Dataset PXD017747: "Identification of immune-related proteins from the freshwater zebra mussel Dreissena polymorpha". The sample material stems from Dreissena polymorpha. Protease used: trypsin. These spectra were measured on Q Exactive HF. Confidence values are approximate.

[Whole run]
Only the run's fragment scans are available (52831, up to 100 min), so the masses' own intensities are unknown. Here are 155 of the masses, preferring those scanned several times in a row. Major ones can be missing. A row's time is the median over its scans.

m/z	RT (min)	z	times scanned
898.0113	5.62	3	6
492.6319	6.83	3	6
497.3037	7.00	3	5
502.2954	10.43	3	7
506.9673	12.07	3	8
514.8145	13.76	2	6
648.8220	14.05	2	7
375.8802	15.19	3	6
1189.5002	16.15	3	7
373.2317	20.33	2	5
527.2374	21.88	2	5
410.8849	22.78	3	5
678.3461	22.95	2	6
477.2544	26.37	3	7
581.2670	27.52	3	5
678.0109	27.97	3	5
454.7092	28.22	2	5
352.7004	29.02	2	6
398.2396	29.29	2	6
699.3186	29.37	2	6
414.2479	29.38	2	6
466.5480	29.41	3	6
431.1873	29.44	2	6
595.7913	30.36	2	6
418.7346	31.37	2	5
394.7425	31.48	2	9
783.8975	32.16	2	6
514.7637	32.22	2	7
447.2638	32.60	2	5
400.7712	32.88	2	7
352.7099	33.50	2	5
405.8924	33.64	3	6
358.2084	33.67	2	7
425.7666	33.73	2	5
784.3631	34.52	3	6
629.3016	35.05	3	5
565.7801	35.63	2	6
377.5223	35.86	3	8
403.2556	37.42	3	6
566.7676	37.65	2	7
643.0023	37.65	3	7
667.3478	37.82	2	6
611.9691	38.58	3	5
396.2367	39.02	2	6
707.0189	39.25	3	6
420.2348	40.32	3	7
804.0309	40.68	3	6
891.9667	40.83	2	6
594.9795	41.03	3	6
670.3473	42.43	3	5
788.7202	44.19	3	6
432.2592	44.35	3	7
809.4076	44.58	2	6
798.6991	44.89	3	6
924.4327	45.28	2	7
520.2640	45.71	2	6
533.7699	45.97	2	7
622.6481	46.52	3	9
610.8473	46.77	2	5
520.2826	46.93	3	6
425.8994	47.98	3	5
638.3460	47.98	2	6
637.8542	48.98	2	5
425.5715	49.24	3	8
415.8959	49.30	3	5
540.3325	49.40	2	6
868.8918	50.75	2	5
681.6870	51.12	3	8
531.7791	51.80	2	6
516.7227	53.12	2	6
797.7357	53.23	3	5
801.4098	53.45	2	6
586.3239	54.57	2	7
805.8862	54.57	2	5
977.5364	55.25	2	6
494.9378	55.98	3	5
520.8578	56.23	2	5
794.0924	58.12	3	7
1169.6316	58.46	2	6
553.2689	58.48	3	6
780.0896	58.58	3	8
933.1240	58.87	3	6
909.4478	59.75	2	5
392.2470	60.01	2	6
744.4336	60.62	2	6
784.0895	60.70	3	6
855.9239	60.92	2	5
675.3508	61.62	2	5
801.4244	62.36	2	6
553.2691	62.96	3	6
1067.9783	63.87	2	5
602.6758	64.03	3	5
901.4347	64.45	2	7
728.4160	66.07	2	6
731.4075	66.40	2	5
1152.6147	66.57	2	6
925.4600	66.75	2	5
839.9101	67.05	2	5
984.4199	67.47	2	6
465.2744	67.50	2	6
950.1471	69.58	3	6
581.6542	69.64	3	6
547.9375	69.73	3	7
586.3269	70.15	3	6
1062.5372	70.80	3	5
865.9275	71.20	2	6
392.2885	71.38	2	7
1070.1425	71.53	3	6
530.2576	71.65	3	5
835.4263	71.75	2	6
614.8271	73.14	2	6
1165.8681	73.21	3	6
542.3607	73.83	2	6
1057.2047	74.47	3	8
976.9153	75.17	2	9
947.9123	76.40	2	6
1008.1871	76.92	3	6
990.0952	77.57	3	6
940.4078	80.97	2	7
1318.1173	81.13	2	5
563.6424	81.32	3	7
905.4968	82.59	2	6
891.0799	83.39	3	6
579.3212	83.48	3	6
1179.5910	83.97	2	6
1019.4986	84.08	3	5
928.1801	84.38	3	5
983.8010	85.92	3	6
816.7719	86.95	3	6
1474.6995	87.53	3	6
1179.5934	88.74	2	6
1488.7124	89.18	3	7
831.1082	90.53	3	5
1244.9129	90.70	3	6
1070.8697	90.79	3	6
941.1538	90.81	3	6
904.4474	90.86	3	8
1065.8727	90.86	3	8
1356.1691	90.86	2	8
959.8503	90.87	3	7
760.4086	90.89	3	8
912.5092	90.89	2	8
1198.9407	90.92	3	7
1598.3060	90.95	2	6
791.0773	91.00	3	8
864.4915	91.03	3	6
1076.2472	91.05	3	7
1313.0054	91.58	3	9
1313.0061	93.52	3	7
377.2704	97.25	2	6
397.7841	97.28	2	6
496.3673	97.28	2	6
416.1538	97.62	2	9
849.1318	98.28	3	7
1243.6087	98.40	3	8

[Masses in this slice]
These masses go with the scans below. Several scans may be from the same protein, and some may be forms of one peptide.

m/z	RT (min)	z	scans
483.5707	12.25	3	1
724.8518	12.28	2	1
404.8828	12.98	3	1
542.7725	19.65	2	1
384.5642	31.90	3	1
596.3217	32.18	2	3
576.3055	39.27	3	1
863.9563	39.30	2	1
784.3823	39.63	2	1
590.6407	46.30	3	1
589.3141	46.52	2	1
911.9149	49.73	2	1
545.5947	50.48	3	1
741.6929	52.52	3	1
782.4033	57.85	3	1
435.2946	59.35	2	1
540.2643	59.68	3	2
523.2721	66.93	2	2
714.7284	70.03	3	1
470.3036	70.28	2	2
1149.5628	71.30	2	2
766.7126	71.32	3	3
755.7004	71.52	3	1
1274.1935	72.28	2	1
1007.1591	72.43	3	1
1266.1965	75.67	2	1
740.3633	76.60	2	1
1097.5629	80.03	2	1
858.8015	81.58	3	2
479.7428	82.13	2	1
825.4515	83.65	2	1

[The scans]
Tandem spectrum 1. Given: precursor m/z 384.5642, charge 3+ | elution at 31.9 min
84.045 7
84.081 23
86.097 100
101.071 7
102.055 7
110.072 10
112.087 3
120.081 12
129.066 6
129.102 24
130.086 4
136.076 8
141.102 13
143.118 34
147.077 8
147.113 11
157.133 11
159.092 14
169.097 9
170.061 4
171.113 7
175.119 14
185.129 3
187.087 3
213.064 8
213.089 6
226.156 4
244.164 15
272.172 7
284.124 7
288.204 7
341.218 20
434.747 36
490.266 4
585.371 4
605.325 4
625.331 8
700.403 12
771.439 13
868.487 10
Ranked matches:
1. LGIPADKVNPK: almost certain, 99%
Protein: Uncharacterized protein (DPMN_062442, A0A9D4C8T1)
Assigned peaks: {"147.11": "y1", "244.16": "y2", "585.37": "y5", "700.40": "y6", "771.44": "y7", "868.49": "y8", "434.75": "y8++", "171.11": "b2", "129.10": "y1-H2O", "130.09": "y1-NH3", "226.16": "y2-H2O", "143.12": "a2", "141.10": "internal-PA-CO", "169.10": "internal-PA", "284.12": "internal-PAD", "625.33": "internal-PADKVN", "84.08": "K-NH3 immonium", "86.10": "L/I immonium"}

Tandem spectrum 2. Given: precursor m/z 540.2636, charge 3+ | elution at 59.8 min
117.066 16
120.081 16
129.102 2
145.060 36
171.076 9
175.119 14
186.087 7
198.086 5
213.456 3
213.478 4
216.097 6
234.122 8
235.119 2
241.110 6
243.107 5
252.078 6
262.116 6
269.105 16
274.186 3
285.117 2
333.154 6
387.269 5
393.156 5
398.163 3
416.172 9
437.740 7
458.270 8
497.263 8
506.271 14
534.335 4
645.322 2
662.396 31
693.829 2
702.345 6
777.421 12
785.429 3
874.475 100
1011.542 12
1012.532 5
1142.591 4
Ranked matches:
1. SGANFMHPDGAFLVR: almost certain, 99%
Protein: Growth factor receptor-bound protein 2 (DPMN_030915, A0A9D4RHJ1)
Assigned peaks: {"175.12": "y1", "274.19": "y2", "387.27": "y3", "534.34": "y4", "662.40": "y6", "777.42": "y7", "874.48": "y8", "437.74": "y8++", "1011.54": "y9", "506.27": "y9++", "645.32": "y11++", "702.35": "y12++", "145.06": "b2", "216.10": "b3", "497.26": "y9-H2O++", "693.83": "y12-NH3++", "198.09": "b3-H2O", "117.07": "a2", "186.09": "internal-AN", "234.12": "internal-NF-CO", "235.12": "internal-HP", "241.11": "internal-MH-CO", "243.11": "internal-GAN", "262.12": "internal-NF", "269.11": "internal-MH", "333.15": "internal-ANF", "393.16": "internal-NFM", "416.17": "internal-FMH", "120.08": "F immonium"}

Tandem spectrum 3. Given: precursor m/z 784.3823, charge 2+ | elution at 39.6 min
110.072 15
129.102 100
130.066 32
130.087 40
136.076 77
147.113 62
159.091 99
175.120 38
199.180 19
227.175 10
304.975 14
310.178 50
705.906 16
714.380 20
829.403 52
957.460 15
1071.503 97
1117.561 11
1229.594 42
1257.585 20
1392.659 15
Ranked matches:
1. ILSREDDQNWYK with an M+1 precursor: almost certain, 99%
Protein: Growth factor receptor-bound protein 2 (DPMN_030915, A0A9D4RHJ1)
Assigned peaks: {"147.11": "y1", "310.18": "y2", "227.18": "b2", "714.38": "b6", "829.40": "b7", "957.46": "b8", "1071.50": "b9", "1257.59": "b10", "129.10": "y1-H2O", "130.09": "y1-NH3", "199.18": "a2", "1229.59": "a10", "136.08": "Y immonium", "159.09": "W immonium"}

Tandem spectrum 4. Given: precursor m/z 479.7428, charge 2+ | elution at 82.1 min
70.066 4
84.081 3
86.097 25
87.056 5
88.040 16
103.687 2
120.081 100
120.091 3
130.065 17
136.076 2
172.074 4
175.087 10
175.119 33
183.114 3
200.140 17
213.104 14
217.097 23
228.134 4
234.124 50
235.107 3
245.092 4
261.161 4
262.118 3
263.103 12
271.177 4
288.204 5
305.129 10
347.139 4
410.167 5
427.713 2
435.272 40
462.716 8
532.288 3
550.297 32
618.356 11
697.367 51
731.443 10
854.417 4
Ranked matches:
1. NFFDFLR: almost certain, 98%
Protein: Protein kinase domain-containing protein (DPMN_067471, A0A9D4BTK8)
Assigned peaks: {"175.12": "y1", "288.20": "y2", "435.27": "y3", "550.30": "y4", "697.37": "y5", "262.12": "b2", "271.18": "y2-NH3", "532.29": "y4-H2O", "245.09": "b2-NH3", "87.06": "a1", "234.12": "a2", "235.11": "internal-FD-CO", "261.16": "internal-FL", "263.10": "internal-FD", "86.10": "L/I immonium", "88.04": "D immonium", "120.08": "F immonium"}

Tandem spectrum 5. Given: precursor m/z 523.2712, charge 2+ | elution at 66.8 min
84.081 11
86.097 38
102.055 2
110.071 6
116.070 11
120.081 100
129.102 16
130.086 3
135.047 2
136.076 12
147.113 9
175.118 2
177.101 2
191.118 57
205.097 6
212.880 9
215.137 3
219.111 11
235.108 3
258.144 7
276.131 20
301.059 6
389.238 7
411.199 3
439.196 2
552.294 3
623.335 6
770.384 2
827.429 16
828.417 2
Ranked matches:
1. AFGFAYLEK: almost certain, 99%
Protein: ubiquitinyl hydrolase 1 (DPMN_071732, A0A9D4BW01)
Assigned peaks: {"147.11": "y1", "389.24": "y3", "552.29": "y4", "623.34": "y5", "827.43": "y7", "219.11": "b2", "276.13": "b3", "770.38": "b7", "129.10": "y1-H2O", "130.09": "y1-NH3", "258.14": "y2-H2O", "191.12": "a2", "177.10": "internal-FG-CO", "205.10": "internal-FG", "235.11": "internal-AY", "439.20": "internal-GFAY", "84.08": "K-NH3 immonium", "86.10": "L/I immonium", "102.06": "E immonium", "120.08": "F immonium", "136.08": "Y immonium"}

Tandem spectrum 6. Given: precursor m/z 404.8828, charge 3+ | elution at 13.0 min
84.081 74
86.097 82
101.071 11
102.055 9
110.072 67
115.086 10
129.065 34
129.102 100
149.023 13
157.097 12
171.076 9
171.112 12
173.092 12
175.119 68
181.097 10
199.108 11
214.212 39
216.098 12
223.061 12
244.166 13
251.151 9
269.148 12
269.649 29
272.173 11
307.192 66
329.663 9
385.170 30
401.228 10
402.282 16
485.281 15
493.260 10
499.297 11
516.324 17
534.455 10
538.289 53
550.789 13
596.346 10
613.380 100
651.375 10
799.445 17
Ranked matches:
1. AGSPTADPNVRK: almost certain, 99%
Protein: Growth factor receptor-bound protein 2 (DPMN_030915, A0A9D4RHJ1)
Assigned peaks: {"402.28": "y3", "516.32": "y4", "613.38": "y5", "307.19": "y5++", "799.45": "y7", "129.07": "b2", "216.10": "b3", "129.10": "y1-H2O", "499.30": "y4-NH3", "596.35": "y5-NH3", "101.07": "a2", "385.17": "internal-PTAD", "84.08": "K-NH3 immonium"}

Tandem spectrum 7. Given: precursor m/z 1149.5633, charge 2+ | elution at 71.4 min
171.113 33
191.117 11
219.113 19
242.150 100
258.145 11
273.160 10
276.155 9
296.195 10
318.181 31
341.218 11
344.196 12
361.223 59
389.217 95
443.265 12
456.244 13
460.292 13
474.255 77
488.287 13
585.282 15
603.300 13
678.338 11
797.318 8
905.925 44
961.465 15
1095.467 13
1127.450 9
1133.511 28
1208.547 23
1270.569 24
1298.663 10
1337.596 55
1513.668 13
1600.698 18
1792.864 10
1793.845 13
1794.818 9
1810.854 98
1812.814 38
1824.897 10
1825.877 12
Ranked matches:
1. AVAFVPISGWHGDNMIEPTEK: almost certain, 99%
Protein: Elongation factor 1-alpha (DPMN_070061, A0A9D3Z4Q3)
Assigned peaks: {"276.16": "y2", "474.26": "y4", "603.30": "y5", "961.47": "y8", "1133.51": "y10", "1270.57": "y11", "1513.67": "y13", "1600.70": "y14", "1810.85": "y16", "905.93": "y16++", "171.11": "b2", "242.15": "b3", "389.22": "b4", "488.29": "b5", "258.15": "y2-H2O", "456.24": "y4-H2O", "585.28": "y5-H2O", "361.22": "a4", "460.29": "a5", "191.12": "internal-AF-CO", "219.11": "internal-AF", "318.18": "internal-VAF", "344.20": "internal-FVP", "678.34": "internal-PISGWH"}

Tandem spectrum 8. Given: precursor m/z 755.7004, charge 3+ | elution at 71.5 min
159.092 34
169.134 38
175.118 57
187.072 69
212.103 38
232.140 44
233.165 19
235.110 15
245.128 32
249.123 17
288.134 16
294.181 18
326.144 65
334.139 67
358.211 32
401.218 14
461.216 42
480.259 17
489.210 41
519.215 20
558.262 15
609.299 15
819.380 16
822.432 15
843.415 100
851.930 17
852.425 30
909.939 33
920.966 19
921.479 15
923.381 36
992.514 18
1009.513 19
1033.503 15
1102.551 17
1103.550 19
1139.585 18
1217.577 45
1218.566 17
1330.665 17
Ranked matches:
1. EGFIPNNYIDMKPHEWFK: almost certain, 99%
Protein: Growth factor receptor-bound protein 2 (DPMN_030915, A0A9D4RHJ1)
Assigned peaks: {"294.18": "y2", "480.26": "y3", "609.30": "y4", "843.42": "y6", "1102.55": "y8", "1217.58": "y9", "1330.67": "y10", "909.94": "y14++", "187.07": "b2", "334.14": "b3", "326.14": "internal-PNN", "358.21": "internal-FIP", "489.21": "internal-PNNY", "159.09": "W immonium", "1103.55": "y8 M+1"}

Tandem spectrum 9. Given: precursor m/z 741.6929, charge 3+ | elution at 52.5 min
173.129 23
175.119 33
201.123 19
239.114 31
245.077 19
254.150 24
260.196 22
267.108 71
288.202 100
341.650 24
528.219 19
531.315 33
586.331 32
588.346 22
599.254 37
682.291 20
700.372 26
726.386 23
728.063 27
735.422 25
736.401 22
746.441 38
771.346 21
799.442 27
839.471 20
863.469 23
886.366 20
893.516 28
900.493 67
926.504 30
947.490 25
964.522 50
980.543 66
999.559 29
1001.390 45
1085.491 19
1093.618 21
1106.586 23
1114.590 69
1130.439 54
Ranked matches:
1. HEFNATADDELSFSKGDVLK: almost certain, 99%
Protein: Growth factor receptor-bound protein 2 (DPMN_030915, A0A9D4RHJ1)
Assigned peaks: {"260.20": "y2", "531.32": "y5", "746.44": "y7", "893.52": "y8", "980.54": "y9", "1093.62": "y10", "267.11": "b2", "528.22": "b4", "599.25": "b5", "771.35": "b7", "886.37": "b8", "1001.39": "b9", "1130.44": "b10", "682.29": "b6-H2O", "341.65": "b6-H2O++", "239.11": "a2", "173.13": "internal-LS-CO", "201.12": "internal-LS", "245.08": "internal-DE"}

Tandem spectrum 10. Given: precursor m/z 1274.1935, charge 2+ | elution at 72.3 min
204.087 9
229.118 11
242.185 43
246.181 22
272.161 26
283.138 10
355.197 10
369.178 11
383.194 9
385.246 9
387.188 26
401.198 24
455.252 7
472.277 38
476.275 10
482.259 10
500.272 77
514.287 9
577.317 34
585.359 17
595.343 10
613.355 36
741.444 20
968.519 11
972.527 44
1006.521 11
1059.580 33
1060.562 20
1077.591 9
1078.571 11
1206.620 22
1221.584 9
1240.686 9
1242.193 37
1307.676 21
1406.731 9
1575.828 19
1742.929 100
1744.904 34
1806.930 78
Ranked matches:
1. VETGILKPGM[Oxidation]VVTFSPANITTEVK: almost certain, 99%
Protein: Elongation factor 1-alpha (DPMN_070061, A0A9D3Z4Q3)
Assigned peaks: {"246.18": "y2", "476.28": "y4", "577.32": "y5", "972.53": "y9", "1059.58": "y10", "1206.62": "y11", "1307.68": "y12", "1406.73": "y13", "1806.93": "y17", "229.12": "b2", "387.19": "b4", "500.27": "b5", "613.36": "b6", "741.44": "b7", "1240.69": "b12", "1575.83": "b15", "1742.93": "y17-CH4SO", "369.18": "b4-H2O", "482.26": "b5-H2O", "595.34": "b6-H2O", "1078.57": "b21-NH3++", "472.28": "a5", "585.36": "a6", "1242.19": "prec-CH4SO++", "242.19": "internal-LK", "272.16": "internal-TGI", "283.14": "internal-PAN", "385.25": "internal-TGIL"}

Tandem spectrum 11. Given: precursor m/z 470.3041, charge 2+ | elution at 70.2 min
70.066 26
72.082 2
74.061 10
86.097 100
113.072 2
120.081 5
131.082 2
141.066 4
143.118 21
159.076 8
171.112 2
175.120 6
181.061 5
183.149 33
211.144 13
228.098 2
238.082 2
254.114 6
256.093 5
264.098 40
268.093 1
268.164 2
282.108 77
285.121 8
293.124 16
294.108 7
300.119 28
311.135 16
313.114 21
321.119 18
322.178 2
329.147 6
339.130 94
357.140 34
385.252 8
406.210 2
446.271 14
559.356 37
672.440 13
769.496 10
Ranked matches:
1. GLPILGTLR: more likely than not, 80%
Protein: Uncharacterized protein (DPMN_062442, A0A9D4C8T1), if the peptide is right
Assigned peaks: {"175.12": "y1", "446.27": "y4", "559.36": "y5", "672.44": "y6", "769.50": "y7", "385.25": "y7++", "171.11": "b2", "268.16": "b3", "143.12": "a2", "70.07": "P immonium", "74.06": "T immonium", "86.10": "L/I immonium"}

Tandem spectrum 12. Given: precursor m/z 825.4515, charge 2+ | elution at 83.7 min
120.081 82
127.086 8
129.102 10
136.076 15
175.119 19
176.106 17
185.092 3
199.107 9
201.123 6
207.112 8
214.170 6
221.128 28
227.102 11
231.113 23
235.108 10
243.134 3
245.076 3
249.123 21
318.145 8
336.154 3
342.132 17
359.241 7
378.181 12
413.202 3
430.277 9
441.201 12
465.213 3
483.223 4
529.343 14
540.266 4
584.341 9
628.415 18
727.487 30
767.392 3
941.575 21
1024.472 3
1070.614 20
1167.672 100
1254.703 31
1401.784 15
Ranked matches:
1. FTFSPEDVVVVAALR: almost certain, 99%
Protein: Uncharacterized protein (DPMN_062442, A0A9D4C8T1)
Assigned peaks: {"175.12": "y1", "359.24": "y3", "430.28": "y4", "529.34": "y5", "628.42": "y6", "727.49": "y7", "941.58": "y9", "1070.61": "y10", "1167.67": "y11", "584.34": "y11++", "1254.70": "y12", "1401.78": "y13", "249.12": "b2", "483.22": "b4", "231.11": "b2-H2O", "378.18": "b3-H2O", "465.21": "b4-H2O", "221.13": "a2", "185.09": "internal-SP", "199.11": "internal-PE-CO", "207.11": "internal-FS-CO", "227.10": "internal-PE", "235.11": "internal-FS", "245.08": "internal-ED", "318.15": "internal-TFS-H2O", "336.15": "internal-TFS", "342.13": "internal-PED", "441.20": "internal-PEDV", "540.27": "internal-PEDVV", "120.08": "F immonium"}

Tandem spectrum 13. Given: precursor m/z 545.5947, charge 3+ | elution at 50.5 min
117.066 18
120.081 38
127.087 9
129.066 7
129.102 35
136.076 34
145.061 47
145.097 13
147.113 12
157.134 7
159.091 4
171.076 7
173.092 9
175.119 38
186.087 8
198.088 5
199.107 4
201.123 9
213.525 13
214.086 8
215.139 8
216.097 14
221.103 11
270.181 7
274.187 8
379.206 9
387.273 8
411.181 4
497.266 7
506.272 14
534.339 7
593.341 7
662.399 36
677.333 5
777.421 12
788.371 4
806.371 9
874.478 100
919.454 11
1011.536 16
Relative to scan 2, the neutral mass is about 15.99 Da heavier. Recurring here: scan 2's y2, y3, y4, y6, y7, y8, y9 and y9++.
Ranked matches:
1. SGANFM[Oxidation]HPDGAFLVR: almost certain, 99%
Protein: Growth factor receptor-bound protein 2 (DPMN_030915, A0A9D4RHJ1)
Assigned peaks: {"175.12": "y1", "274.19": "y2", "387.27": "y3", "534.34": "y4", "662.40": "y6", "777.42": "y7", "874.48": "y8", "1011.54": "y9", "506.27": "y9++", "145.06": "b2", "216.10": "b3", "497.27": "y9-H2O++", "198.09": "b3-H2O", "117.07": "a2", "129.07": "internal-GA", "186.09": "internal-AN", "120.08": "F immonium"}

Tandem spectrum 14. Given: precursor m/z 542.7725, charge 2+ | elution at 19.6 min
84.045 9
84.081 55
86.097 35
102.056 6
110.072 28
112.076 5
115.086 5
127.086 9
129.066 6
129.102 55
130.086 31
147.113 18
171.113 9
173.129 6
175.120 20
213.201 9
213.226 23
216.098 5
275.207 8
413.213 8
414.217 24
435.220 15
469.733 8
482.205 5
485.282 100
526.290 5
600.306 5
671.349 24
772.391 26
Against scan 6, the neutral mass is about 128.10 Da lighter. Shared peaks include scan 6's b2 and b3. Moved by the same mass: scan 6's y5 to 485.28 (y4 here), y7 to 671.35 (y6 here).
Ranked matches:
1. AGSPTADPNVR: almost certain, 99%
Protein: Growth factor receptor-bound protein 2 (DPMN_030915, A0A9D4RHJ1)
Assigned peaks: {"175.12": "y1", "485.28": "y4", "600.31": "y5", "671.35": "y6", "772.39": "y7", "435.22": "y8++", "129.07": "b2", "216.10": "b3", "469.73": "y9-H2O++"}

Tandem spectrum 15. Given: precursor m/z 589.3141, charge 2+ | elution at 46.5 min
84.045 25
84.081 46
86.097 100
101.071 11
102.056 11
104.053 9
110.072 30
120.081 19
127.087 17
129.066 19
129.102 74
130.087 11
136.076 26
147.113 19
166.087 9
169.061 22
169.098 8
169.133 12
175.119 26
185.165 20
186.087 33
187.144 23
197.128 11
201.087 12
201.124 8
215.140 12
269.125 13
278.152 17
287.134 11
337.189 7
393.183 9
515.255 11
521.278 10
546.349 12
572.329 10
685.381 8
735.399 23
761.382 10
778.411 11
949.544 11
Ranked matches:
1. GQTITLK[Carbamyl]DMK: about even, 60%
Protein: Growth factor receptor-bound protein 2 (DPMN_030915, A0A9D4RHJ1), if the peptide is right
Assigned peaks: {"147.11": "y1", "278.15": "y2", "393.18": "y3", "778.41": "y6", "186.09": "b2", "287.13": "b3", "129.10": "y1-H2O", "130.09": "y1-NH3", "761.38": "y6-NH3", "169.06": "b2-NH3", "269.13": "b3-H2O", "84.05": "Q-NH3 immonium", "84.08": "K-NH3 immonium", "86.10": "L/I immonium", "101.07": "Q immonium", "104.05": "M immonium"}

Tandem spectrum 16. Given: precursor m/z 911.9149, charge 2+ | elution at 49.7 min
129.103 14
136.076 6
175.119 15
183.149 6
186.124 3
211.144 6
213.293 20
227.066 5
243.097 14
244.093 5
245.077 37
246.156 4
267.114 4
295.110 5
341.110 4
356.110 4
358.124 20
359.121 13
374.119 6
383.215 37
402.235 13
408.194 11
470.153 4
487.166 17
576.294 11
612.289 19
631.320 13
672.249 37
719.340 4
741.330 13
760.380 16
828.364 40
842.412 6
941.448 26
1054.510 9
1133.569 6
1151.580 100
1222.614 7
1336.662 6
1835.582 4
Ranked matches:
1. [Acetyl]-AEDENAPLLSEGGDHAR: almost certain, 99%
Protein: DENN domain-containing protein 11 (DPMN_175885, A0A9D4E7F2)
Assigned peaks: {"175.12": "y1", "246.16": "y2", "383.22": "y3", "612.29": "y6", "741.33": "y7", "828.36": "y8", "941.45": "y9", "1151.58": "y11", "576.29": "y11++", "1222.61": "y12", "1336.66": "y13", "243.10": "b2", "358.12": "b3", "487.17": "b4", "672.25": "b6", "1133.57": "y11-H2O", "183.15": "internal-PL-CO", "211.14": "internal-PL", "227.07": "internal-ED-H2O", "244.09": "internal-EN", "245.08": "internal-ED", "341.11": "internal-DEN-H2O", "356.11": "internal-EDE-H2O", "359.12": "internal-DEN", "374.12": "internal-EDE"}

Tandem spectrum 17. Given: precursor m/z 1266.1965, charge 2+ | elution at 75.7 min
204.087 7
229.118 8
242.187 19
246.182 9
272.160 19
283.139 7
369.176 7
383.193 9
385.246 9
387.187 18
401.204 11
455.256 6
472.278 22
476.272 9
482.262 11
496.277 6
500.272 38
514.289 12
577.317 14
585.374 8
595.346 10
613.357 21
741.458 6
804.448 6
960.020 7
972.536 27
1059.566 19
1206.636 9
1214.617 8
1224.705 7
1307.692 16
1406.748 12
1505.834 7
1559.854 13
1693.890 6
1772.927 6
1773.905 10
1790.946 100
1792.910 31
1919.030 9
Compared with scan 10, this peptide measures about 15.99 Da lighter. Recurring here: scan 10's y2, y4, y5, y9, y10, y11, y12 and y13. Moved by the same mass: that scan's b12 to 1224.71, b15 to 1559.85, y17 to 1790.95.
Ranked matches:
1. VETGILKPGMVVTFSPANITTEVK: almost certain, 99%
Protein: Elongation factor 1-alpha (DPMN_070061, A0A9D3Z4Q3)
Assigned peaks: {"246.18": "y2", "476.27": "y4", "577.32": "y5", "804.45": "y7", "972.54": "y9", "1059.57": "y10", "1206.64": "y11", "1307.69": "y12", "1406.75": "y13", "1505.83": "y14", "1693.89": "y16", "1790.95": "y17", "1919.03": "y18", "960.02": "y18++", "229.12": "b2", "387.19": "b4", "500.27": "b5", "613.36": "b6", "741.46": "b7", "1224.71": "b12", "1559.85": "b15", "1772.93": "y17-H2O", "1773.91": "y17-NH3", "369.18": "b4-H2O", "482.26": "b5-H2O", "595.35": "b6-H2O", "472.28": "a5", "242.19": "internal-LK", "272.16": "internal-TGI", "283.14": "internal-PAN", "385.25": "internal-TGIL", "401.20": "internal-ETGI"}

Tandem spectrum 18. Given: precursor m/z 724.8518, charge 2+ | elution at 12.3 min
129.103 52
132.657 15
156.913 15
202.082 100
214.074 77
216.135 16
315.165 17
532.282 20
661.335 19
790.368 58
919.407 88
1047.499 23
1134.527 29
Ranked matches:
1. SNLSKEEETQQR: almost certain, 99%
Protein: Protein kinase domain-containing protein (DPMN_067471, A0A9D4BTK8)
Assigned peaks: {"532.28": "y4", "790.37": "y6", "919.41": "y7", "1047.50": "y8", "1134.53": "y9", "202.08": "b2", "315.17": "b3", "216.14": "internal-SK"}

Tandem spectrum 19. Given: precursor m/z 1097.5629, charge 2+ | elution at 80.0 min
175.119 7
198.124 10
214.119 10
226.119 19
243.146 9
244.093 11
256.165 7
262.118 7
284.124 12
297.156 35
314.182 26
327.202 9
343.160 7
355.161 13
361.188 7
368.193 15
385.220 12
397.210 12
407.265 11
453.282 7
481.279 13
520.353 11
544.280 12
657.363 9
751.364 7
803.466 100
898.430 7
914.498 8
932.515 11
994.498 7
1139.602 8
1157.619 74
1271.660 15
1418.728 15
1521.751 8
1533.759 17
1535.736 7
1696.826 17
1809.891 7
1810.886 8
Ranked matches:
1. K[Carbamyl]AAALYDFNPQEPGELFLK: highly likely, 85%
Protein: Growth factor receptor-bound protein 2 (DPMN_030915, A0A9D4RHJ1)
Assigned peaks: {"407.27": "y3", "520.35": "y4", "803.47": "y7", "932.52": "y8", "1157.62": "y10", "1271.66": "y11", "1418.73": "y12", "1533.76": "y13", "1696.83": "y14", "1809.89": "y15", "243.15": "b2", "314.18": "b3", "385.22": "b4", "914.50": "y8-H2O", "1139.60": "y10-H2O", "226.12": "b2-NH3", "297.16": "b3-NH3", "368.19": "b4-NH3", "481.28": "b5-NH3", "214.12": "internal-AAA", "256.17": "internal-AAL", "262.12": "internal-FN", "284.12": "internal-EPG", "327.20": "internal-AAAL", "355.16": "internal-PQE", "397.21": "internal-PGEL", "544.28": "internal-PGELF", "657.36": "internal-PGELFL", "1810.89": "y15 M+1"}

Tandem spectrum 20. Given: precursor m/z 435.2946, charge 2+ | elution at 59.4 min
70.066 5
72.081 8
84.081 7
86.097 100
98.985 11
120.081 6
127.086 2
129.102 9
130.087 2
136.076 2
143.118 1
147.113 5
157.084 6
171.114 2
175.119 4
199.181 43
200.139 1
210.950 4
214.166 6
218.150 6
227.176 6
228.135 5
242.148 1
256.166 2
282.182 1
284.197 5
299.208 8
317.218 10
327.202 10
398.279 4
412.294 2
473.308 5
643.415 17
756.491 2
Ranked matches:
1. LLGLGVVAK: almost certain, 99%
Protein: Protein kinase domain-containing protein (DPMN_067471, A0A9D4BTK8)
Assigned peaks: {"147.11": "y1", "218.15": "y2", "317.22": "y3", "473.31": "y5", "643.42": "y7", "756.49": "y8", "227.18": "b2", "284.20": "b3", "129.10": "y1-H2O", "130.09": "y1-NH3", "200.14": "y2-H2O", "299.21": "y3-H2O", "398.28": "y4-H2O", "199.18": "a2", "143.12": "internal-LG-CO", "171.11": "internal-LG", "228.14": "internal-GLG", "256.17": "internal-GVV", "327.20": "internal-GLGV", "72.08": "V immonium", "84.08": "K-NH3 immonium", "86.10": "L/I immonium"}

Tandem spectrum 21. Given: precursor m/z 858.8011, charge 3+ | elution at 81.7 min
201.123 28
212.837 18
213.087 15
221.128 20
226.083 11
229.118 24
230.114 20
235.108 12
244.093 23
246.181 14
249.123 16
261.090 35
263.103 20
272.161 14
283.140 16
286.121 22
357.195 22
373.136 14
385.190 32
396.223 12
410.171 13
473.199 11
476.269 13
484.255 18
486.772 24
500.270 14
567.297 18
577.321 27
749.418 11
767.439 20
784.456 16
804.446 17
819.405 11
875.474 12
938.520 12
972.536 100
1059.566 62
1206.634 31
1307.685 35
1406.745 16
Compared with scan 17, the neutral mass is about 43.00 Da heavier. Shared peaks include scan 17's y4, y5, y7, y9, y10, y11, y12 and y13. Moved by the same mass: scan 17's b7 to 784.46.
Ranked matches:
1. VETGILK[Carbamyl]PGMVVTFSPANITTEVK: highly likely, 90%
Protein: Elongation factor 1-alpha (DPMN_070061, A0A9D3Z4Q3)
Assigned peaks: {"246.18": "y2", "476.27": "y4", "577.32": "y5", "804.45": "y7", "875.47": "y8", "972.54": "y9", "486.77": "y9++", "1059.57": "y10", "1206.63": "y11", "1307.69": "y12", "1406.75": "y13", "229.12": "b2", "500.27": "b5", "784.46": "b7", "938.52": "b9", "749.42": "b14-H2O++", "201.12": "a2", "221.13": "internal-TF-CO", "235.11": "internal-FS", "249.12": "internal-TF", "272.16": "internal-TGI", "283.14": "internal-PAN", "286.12": "internal-PGM", "385.19": "internal-PGMV", "396.22": "internal-PANI", "484.26": "internal-PGMVV"}

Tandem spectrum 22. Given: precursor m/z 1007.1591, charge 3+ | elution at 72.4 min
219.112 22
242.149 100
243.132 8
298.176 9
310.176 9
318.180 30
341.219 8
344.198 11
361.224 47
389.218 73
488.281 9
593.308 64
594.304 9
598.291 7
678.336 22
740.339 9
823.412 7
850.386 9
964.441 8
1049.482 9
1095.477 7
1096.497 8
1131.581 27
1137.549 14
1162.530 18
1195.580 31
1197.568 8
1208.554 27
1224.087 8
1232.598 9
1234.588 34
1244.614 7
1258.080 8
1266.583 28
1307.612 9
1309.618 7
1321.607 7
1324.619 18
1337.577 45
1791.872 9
Relative to scan 7, the neutral mass is about 721.34 Da heavier. Shared peaks include scan 7's b3, b4 and b5. Shifted by that mass, divided by the ion's charge: scan 7's y4 to 1195.58 (y9 here), y5 to 1324.62 (y10 here), y16++ to 1266.58 (y21++ here).
Ranked matches:
1. AVAFVPISGWHGDNMIEPTEKM[Oxidation]PWYK: highly likely, 90%
Protein: Elongation factor 1-alpha (DPMN_070061, A0A9D3Z4Q3)
Assigned peaks: {"310.18": "y2", "593.31": "y4", "740.34": "y5", "1195.58": "y9", "598.29": "y9++", "1324.62": "y10", "1266.58": "y21++", "242.15": "b3", "389.22": "b4", "488.28": "b5", "1131.58": "y9-CH4SO", "1234.59": "y21-CH4SO++", "1258.08": "y21-NH3++", "361.22": "a4", "219.11": "internal-AF", "243.13": "internal-IE", "298.18": "internal-PIS", "318.18": "internal-VAF", "344.20": "internal-FVP", "678.34": "internal-PISGWH"}

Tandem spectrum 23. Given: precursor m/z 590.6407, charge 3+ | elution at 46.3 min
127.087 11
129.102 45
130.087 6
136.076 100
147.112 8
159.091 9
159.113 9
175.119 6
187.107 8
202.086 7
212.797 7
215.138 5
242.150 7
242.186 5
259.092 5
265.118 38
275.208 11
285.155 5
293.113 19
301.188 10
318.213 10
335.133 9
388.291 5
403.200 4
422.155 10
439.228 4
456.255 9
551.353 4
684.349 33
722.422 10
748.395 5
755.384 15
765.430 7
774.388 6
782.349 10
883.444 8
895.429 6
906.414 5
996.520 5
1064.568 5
Ranked matches: unidentified

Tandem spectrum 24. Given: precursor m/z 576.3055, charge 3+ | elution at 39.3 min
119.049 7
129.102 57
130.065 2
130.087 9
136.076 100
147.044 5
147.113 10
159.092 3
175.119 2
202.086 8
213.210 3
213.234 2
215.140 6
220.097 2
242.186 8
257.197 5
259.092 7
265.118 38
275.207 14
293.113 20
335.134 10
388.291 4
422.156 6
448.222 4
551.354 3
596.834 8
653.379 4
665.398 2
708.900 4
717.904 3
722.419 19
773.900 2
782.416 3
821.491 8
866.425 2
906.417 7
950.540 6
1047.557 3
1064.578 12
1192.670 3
Ranked matches:
1. YEEIKNEVGNYIKK: almost certain, 99%
Protein: Elongation factor 1-alpha (DPMN_070061, A0A9D3Z4Q3)
Assigned peaks: {"147.11": "y1", "275.21": "y2", "388.29": "y3", "551.35": "y4", "665.40": "y5", "722.42": "y6", "821.49": "y7", "950.54": "y8", "1064.58": "y9", "1192.67": "y10", "596.83": "y10++", "653.38": "y11++", "717.90": "y12++", "782.42": "y13++", "293.11": "b2", "422.16": "b3", "906.42": "b7", "129.10": "y1-H2O", "130.09": "y1-NH3", "257.20": "y2-H2O", "1047.56": "y9-NH3", "708.90": "y12-H2O++", "773.90": "y13-NH3++", "265.12": "a2", "242.19": "internal-IK", "259.09": "internal-EE", "335.13": "internal-GNY", "448.22": "internal-GNYI", "136.08": "Y immonium"}

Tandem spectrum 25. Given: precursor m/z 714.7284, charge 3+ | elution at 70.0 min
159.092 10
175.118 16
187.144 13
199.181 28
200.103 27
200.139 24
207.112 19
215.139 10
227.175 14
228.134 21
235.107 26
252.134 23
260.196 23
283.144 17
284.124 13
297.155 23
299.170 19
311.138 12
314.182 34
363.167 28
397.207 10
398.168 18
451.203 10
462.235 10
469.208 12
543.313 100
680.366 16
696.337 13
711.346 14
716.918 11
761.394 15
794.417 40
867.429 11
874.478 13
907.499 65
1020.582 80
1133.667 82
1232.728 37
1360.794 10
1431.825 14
Ranked matches:
1. AAK[Carbamyl]SFYAQVIILNHPGEIK: highly likely, 90%
Protein: Elongation factor 1-alpha (DPMN_070061, A0A9D3Z4Q3)
Assigned peaks: {"260.20": "y2", "543.31": "y5", "680.37": "y6", "794.42": "y7", "907.50": "y8", "1020.58": "y9", "1133.67": "y10", "1232.73": "y11", "1360.79": "y12", "1431.83": "y13", "314.18": "b3", "711.35": "b6", "297.16": "b3-NH3", "199.18": "internal-II-CO", "200.10": "internal-AQ", "200.14": "internal-QV-CO", "207.11": "internal-SF-CO", "227.18": "internal-II", "228.13": "internal-QV", "235.11": "internal-SF", "283.14": "internal-FY-CO", "284.12": "internal-PGE", "299.17": "internal-AQV", "311.14": "internal-FY", "363.17": "internal-YAQ", "397.21": "internal-PGEI", "398.17": "internal-SFY", "462.24": "internal-YAQV", "469.21": "internal-SFYA"}

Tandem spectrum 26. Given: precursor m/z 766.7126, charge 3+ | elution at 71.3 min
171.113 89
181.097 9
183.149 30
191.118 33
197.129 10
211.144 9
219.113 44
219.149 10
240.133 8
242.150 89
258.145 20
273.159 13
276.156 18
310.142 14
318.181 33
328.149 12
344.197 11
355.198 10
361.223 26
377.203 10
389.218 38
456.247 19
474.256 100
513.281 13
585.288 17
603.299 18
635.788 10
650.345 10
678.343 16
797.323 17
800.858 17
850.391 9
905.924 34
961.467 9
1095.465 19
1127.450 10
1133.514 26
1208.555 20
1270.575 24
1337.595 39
Same neutral mass as scan 7, at another charge and at about the same time. The peaks in common include that scan's b4, y2, y4, y5, y8, y10, y11 and y16++.
Ranked matches:
1. AVAFVPISGWHGDNMIEPTEK: almost certain, 99%
Protein: Elongation factor 1-alpha (DPMN_070061, A0A9D3Z4Q3)
Assigned peaks: {"276.16": "y2", "377.20": "y3", "474.26": "y4", "603.30": "y5", "961.47": "y8", "1133.51": "y10", "1270.58": "y11", "635.79": "y11++", "800.86": "y14++", "905.92": "y16++", "171.11": "b2", "242.15": "b3", "389.22": "b4", "258.15": "y2-H2O", "456.25": "y4-H2O", "585.29": "y5-H2O", "361.22": "a4", "183.15": "internal-PI-CO", "191.12": "internal-AF-CO", "197.13": "internal-VP", "211.14": "internal-PI", "219.11": "internal-AF", "310.14": "internal-EPT-H2O", "318.18": "internal-VAF", "328.15": "internal-EPT", "344.20": "internal-FVP", "355.20": "internal-PISG"}

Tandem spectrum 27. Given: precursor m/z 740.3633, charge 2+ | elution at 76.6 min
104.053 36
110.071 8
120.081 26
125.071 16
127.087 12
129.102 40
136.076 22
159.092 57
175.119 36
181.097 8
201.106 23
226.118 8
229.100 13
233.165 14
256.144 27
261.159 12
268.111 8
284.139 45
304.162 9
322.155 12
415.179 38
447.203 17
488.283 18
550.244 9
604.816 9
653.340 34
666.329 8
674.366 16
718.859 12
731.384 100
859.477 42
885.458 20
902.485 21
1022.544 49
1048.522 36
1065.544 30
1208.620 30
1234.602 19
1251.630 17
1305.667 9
Ranked matches:
1. MPWYK[Carbamyl]GWAIER: about even, 60%
2. [Carbamyl]-MPWYKGWAIER: less likely, 30%
These differ only in where the modification sits.
Protein: Elongation factor 1-alpha (DPMN_070061, A0A9D3Z4Q3)
Assigned peaks for the first candidate: {"175.12": "y1", "304.16": "y2", "488.28": "y4", "674.37": "y5", "731.38": "y6", "902.49": "y7", "1065.54": "y8", "1251.63": "y9", "229.10": "b2", "415.18": "b3", "885.46": "y7-NH3", "1048.52": "y8-NH3", "1234.60": "y9-NH3", "666.33": "y10-NH3++", "201.11": "a2", "256.14": "internal-PW-CO", "284.14": "internal-PW", "447.20": "internal-PWY", "104.05": "M immonium", "136.08": "Y immonium", "159.09": "W immonium"}

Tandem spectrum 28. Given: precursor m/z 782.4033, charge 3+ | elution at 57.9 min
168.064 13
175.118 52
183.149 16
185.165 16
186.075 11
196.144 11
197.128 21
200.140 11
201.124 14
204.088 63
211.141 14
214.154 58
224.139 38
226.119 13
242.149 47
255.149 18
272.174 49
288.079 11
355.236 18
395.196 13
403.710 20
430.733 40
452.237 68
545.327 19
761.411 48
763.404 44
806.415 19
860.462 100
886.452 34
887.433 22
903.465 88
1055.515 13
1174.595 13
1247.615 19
Ranked matches:
1. QLIVGVNKMDNTEPPFSEK[Carbamyl]R: less likely, 30%
Protein: Elongation factor 1-alpha (DPMN_070061, A0A9D3Z4Q3), if the peptide is right
Assigned peaks: {"175.12": "y1", "806.42": "y6", "403.71": "y6++", "903.47": "y7", "452.24": "y7++", "242.15": "b2", "355.24": "b3", "395.20": "y6-NH3++", "224.14": "b2-H2O", "214.15": "a2"}

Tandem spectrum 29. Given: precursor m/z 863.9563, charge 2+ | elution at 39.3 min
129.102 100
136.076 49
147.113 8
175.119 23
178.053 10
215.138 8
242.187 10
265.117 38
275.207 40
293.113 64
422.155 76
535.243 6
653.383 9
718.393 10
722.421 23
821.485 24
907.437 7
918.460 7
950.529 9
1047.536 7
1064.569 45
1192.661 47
The same neutral mass as scan 24, at another charge and at about the same time. Recurring here: that scan's y1, y2, y6, y7, y8, y9, y10 and y11++.
Ranked matches:
1. YEEIKNEVGNYIKK: almost certain, 99%
Protein: Elongation factor 1-alpha (DPMN_070061, A0A9D3Z4Q3)
Assigned peaks: {"147.11": "y1", "275.21": "y2", "722.42": "y6", "821.49": "y7", "950.53": "y8", "1064.57": "y9", "1192.66": "y10", "653.38": "y11++", "293.11": "b2", "422.16": "b3", "535.24": "b4", "129.10": "y1-H2O", "1047.54": "y9-NH3", "265.12": "a2", "242.19": "internal-IK", "136.08": "Y immonium"}

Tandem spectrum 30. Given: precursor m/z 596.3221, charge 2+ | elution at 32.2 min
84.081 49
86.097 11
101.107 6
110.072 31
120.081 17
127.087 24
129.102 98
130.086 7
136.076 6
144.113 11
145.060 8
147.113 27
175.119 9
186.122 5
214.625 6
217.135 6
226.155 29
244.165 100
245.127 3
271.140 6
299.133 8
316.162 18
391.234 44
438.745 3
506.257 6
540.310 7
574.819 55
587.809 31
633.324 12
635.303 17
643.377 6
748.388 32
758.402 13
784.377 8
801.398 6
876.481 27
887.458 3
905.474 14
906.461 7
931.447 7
Ranked matches:
1. SGK[Carbamyl]KLEDFPK: highly likely, 90%
Protein: Elongation factor 1-alpha (DPMN_070061, A0A9D3Z4Q3)
Assigned peaks: {"147.11": "y1", "244.17": "y2", "391.23": "y3", "506.26": "y4", "635.30": "y5", "748.39": "y6", "876.48": "y7", "438.75": "y7++", "145.06": "b2", "316.16": "b3", "129.10": "y1-H2O", "130.09": "y1-NH3", "226.16": "y2-H2O", "299.13": "b3-NH3", "540.31": "b5-NH3", "784.38": "b7-NH3", "931.45": "b8-NH3", "587.81": "prec-NH3++", "217.14": "internal-FP-CO", "245.13": "internal-FP", "84.08": "K-NH3 immonium", "86.10": "L/I immonium", "101.11": "K immonium", "120.08": "F immonium"}

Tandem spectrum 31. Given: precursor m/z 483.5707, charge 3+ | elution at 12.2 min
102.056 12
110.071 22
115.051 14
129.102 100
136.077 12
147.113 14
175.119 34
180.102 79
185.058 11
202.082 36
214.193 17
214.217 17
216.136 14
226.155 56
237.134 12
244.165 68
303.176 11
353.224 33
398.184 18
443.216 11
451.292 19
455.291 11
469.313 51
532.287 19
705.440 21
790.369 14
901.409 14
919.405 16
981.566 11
The same neutral mass as scan 18, in a different charge state and at about the same time. The peaks in common include that scan's b2, y4, y6 and y7.
Ranked matches:
1. SNLSKEEETQQR: almost certain, 99%
Protein: Protein kinase domain-containing protein (DPMN_067471, A0A9D4BTK8)
Assigned peaks: {"175.12": "y1", "303.18": "y2", "532.29": "y4", "790.37": "y6", "919.41": "y7", "202.08": "b2", "901.41": "y7-H2O", "185.06": "b2-NH3", "102.06": "E immonium"}

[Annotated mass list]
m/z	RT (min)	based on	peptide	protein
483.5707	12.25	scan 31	SNLSKEEETQQR	Protein kinase domain-containing protein (A0A9D4BTK8)
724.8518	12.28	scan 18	SNLSKEEETQQR	Protein kinase domain-containing protein (A0A9D4BTK8)
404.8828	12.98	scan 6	AGSPTADPNVRK	Growth factor receptor-bound protein 2 (A0A9D4RHJ1)
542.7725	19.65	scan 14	AGSPTADPNVR	Growth factor receptor-bound protein 2 (A0A9D4RHJ1)
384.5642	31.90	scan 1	LGIPADKVNPK	Uncharacterized protein (A0A9D4C8T1)
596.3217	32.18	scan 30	SGK[Carbamyl]KLEDFPK	Elongation factor 1-alpha (A0A9D3Z4Q3)
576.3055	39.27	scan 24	YEEIKNEVGNYIKK	Elongation factor 1-alpha (A0A9D3Z4Q3)
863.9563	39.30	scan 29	YEEIKNEVGNYIKK	Elongation factor 1-alpha (A0A9D3Z4Q3)
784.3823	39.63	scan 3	ILSREDDQNWYK with an M+1 precursor	Growth factor receptor-bound protein 2 (A0A9D4RHJ1)
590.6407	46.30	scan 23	unlabelled	-
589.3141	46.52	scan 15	GQTITLK[Carbamyl]DMK (uncertain)	Growth factor receptor-bound protein 2 (A0A9D4RHJ1), if the peptide is right
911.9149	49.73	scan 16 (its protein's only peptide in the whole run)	[Acetyl]-AEDENAPLLSEGGDHAR	DENN domain-containing protein 11 (A0A9D4E7F2) (rests on one peptide)
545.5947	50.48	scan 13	SGANFM[Oxidation]HPDGAFLVR	Growth factor receptor-bound protein 2 (A0A9D4RHJ1)
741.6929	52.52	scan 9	HEFNATADDELSFSKGDVLK	Growth factor receptor-bound protein 2 (A0A9D4RHJ1)
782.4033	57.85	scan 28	QLIVGVNKMDNTEPPFSEK[Carbamyl]R (only a guess)	Elongation factor 1-alpha (A0A9D3Z4Q3), if the peptide is right
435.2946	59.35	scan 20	LLGLGVVAK	Protein kinase domain-containing protein (A0A9D4BTK8)
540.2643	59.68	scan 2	SGANFMHPDGAFLVR	Growth factor receptor-bound protein 2 (A0A9D4RHJ1)
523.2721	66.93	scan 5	AFGFAYLEK	ubiquitinyl hydrolase 1 (A0A9D4BW01)
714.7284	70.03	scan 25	AAK[Carbamyl]SFYAQVIILNHPGEIK	Elongation factor 1-alpha (A0A9D3Z4Q3)
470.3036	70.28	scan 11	GLPILGTLR (uncertain)	Uncharacterized protein (A0A9D4C8T1), if the peptide is right
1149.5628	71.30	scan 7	AVAFVPISGWHGDNMIEPTEK	Elongation factor 1-alpha (A0A9D3Z4Q3)
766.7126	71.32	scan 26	AVAFVPISGWHGDNMIEPTEK	Elongation factor 1-alpha (A0A9D3Z4Q3)
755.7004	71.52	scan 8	EGFIPNNYIDMKPHEWFK	Growth factor receptor-bound protein 2 (A0A9D4RHJ1)
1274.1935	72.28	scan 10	VETGILKPGM[Oxidation]VVTFSPANITTEVK	Elongation factor 1-alpha (A0A9D3Z4Q3)
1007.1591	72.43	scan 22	AVAFVPISGWHGDNMIEPTEKM[Oxidation]PWYK	Elongation factor 1-alpha (A0A9D3Z4Q3)
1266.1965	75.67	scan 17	VETGILKPGMVVTFSPANITTEVK	Elongation factor 1-alpha (A0A9D3Z4Q3)
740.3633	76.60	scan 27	MPWYK[Carbamyl]GWAIER (site uncertain)	Elongation factor 1-alpha (A0A9D3Z4Q3)
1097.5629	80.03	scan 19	K[Carbamyl]AAALYDFNPQEPGELFLK	Growth factor receptor-bound protein 2 (A0A9D4RHJ1)
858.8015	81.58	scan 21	VETGILK[Carbamyl]PGMVVTFSPANITTEVK	Elongation factor 1-alpha (A0A9D3Z4Q3)
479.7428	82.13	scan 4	NFFDFLR	Protein kinase domain-containing protein (A0A9D4BTK8)
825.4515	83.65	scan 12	FTFSPEDVVVVAALR	Uncharacterized protein (A0A9D4C8T1)

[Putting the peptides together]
- Scans 1 and 12: 2 peptides of Uncharacterized protein (DPMN_062442, A0A9D4C8T1). These scans cover residues 32-46 and 360-370 of its 424 residues. Scan 11 may belong here too.
- Scans 2, 3, 6, 8, 9, 13, 14 and 19: 7 peptides of Growth factor receptor-bound protein 2 (DPMN_030915, A0A9D4RHJ1). These scans cover residues 7-38, 45-62, 78-92 and 162-191 of its 246 residues. Scan 15 may belong here too.
- Scans 4, 18, 20 and 31: 3 peptides of Protein kinase domain-containing protein (DPMN_067471, A0A9D4BTK8). These scans cover residues 10-18, 267-273 and 1132-1143 of its 1267 residues.
- Scans 7, 10, 17, 21, 22, 24, 25, 26, 27, 29 and 30: 7 peptides of Elongation factor 1-alpha (DPMN_070061, A0A9D3Z4Q3). These scans cover residues 167-180, 187-218, 267-290, 336-354 and 383-392 of its 459 residues. Scan 28 may belong here too.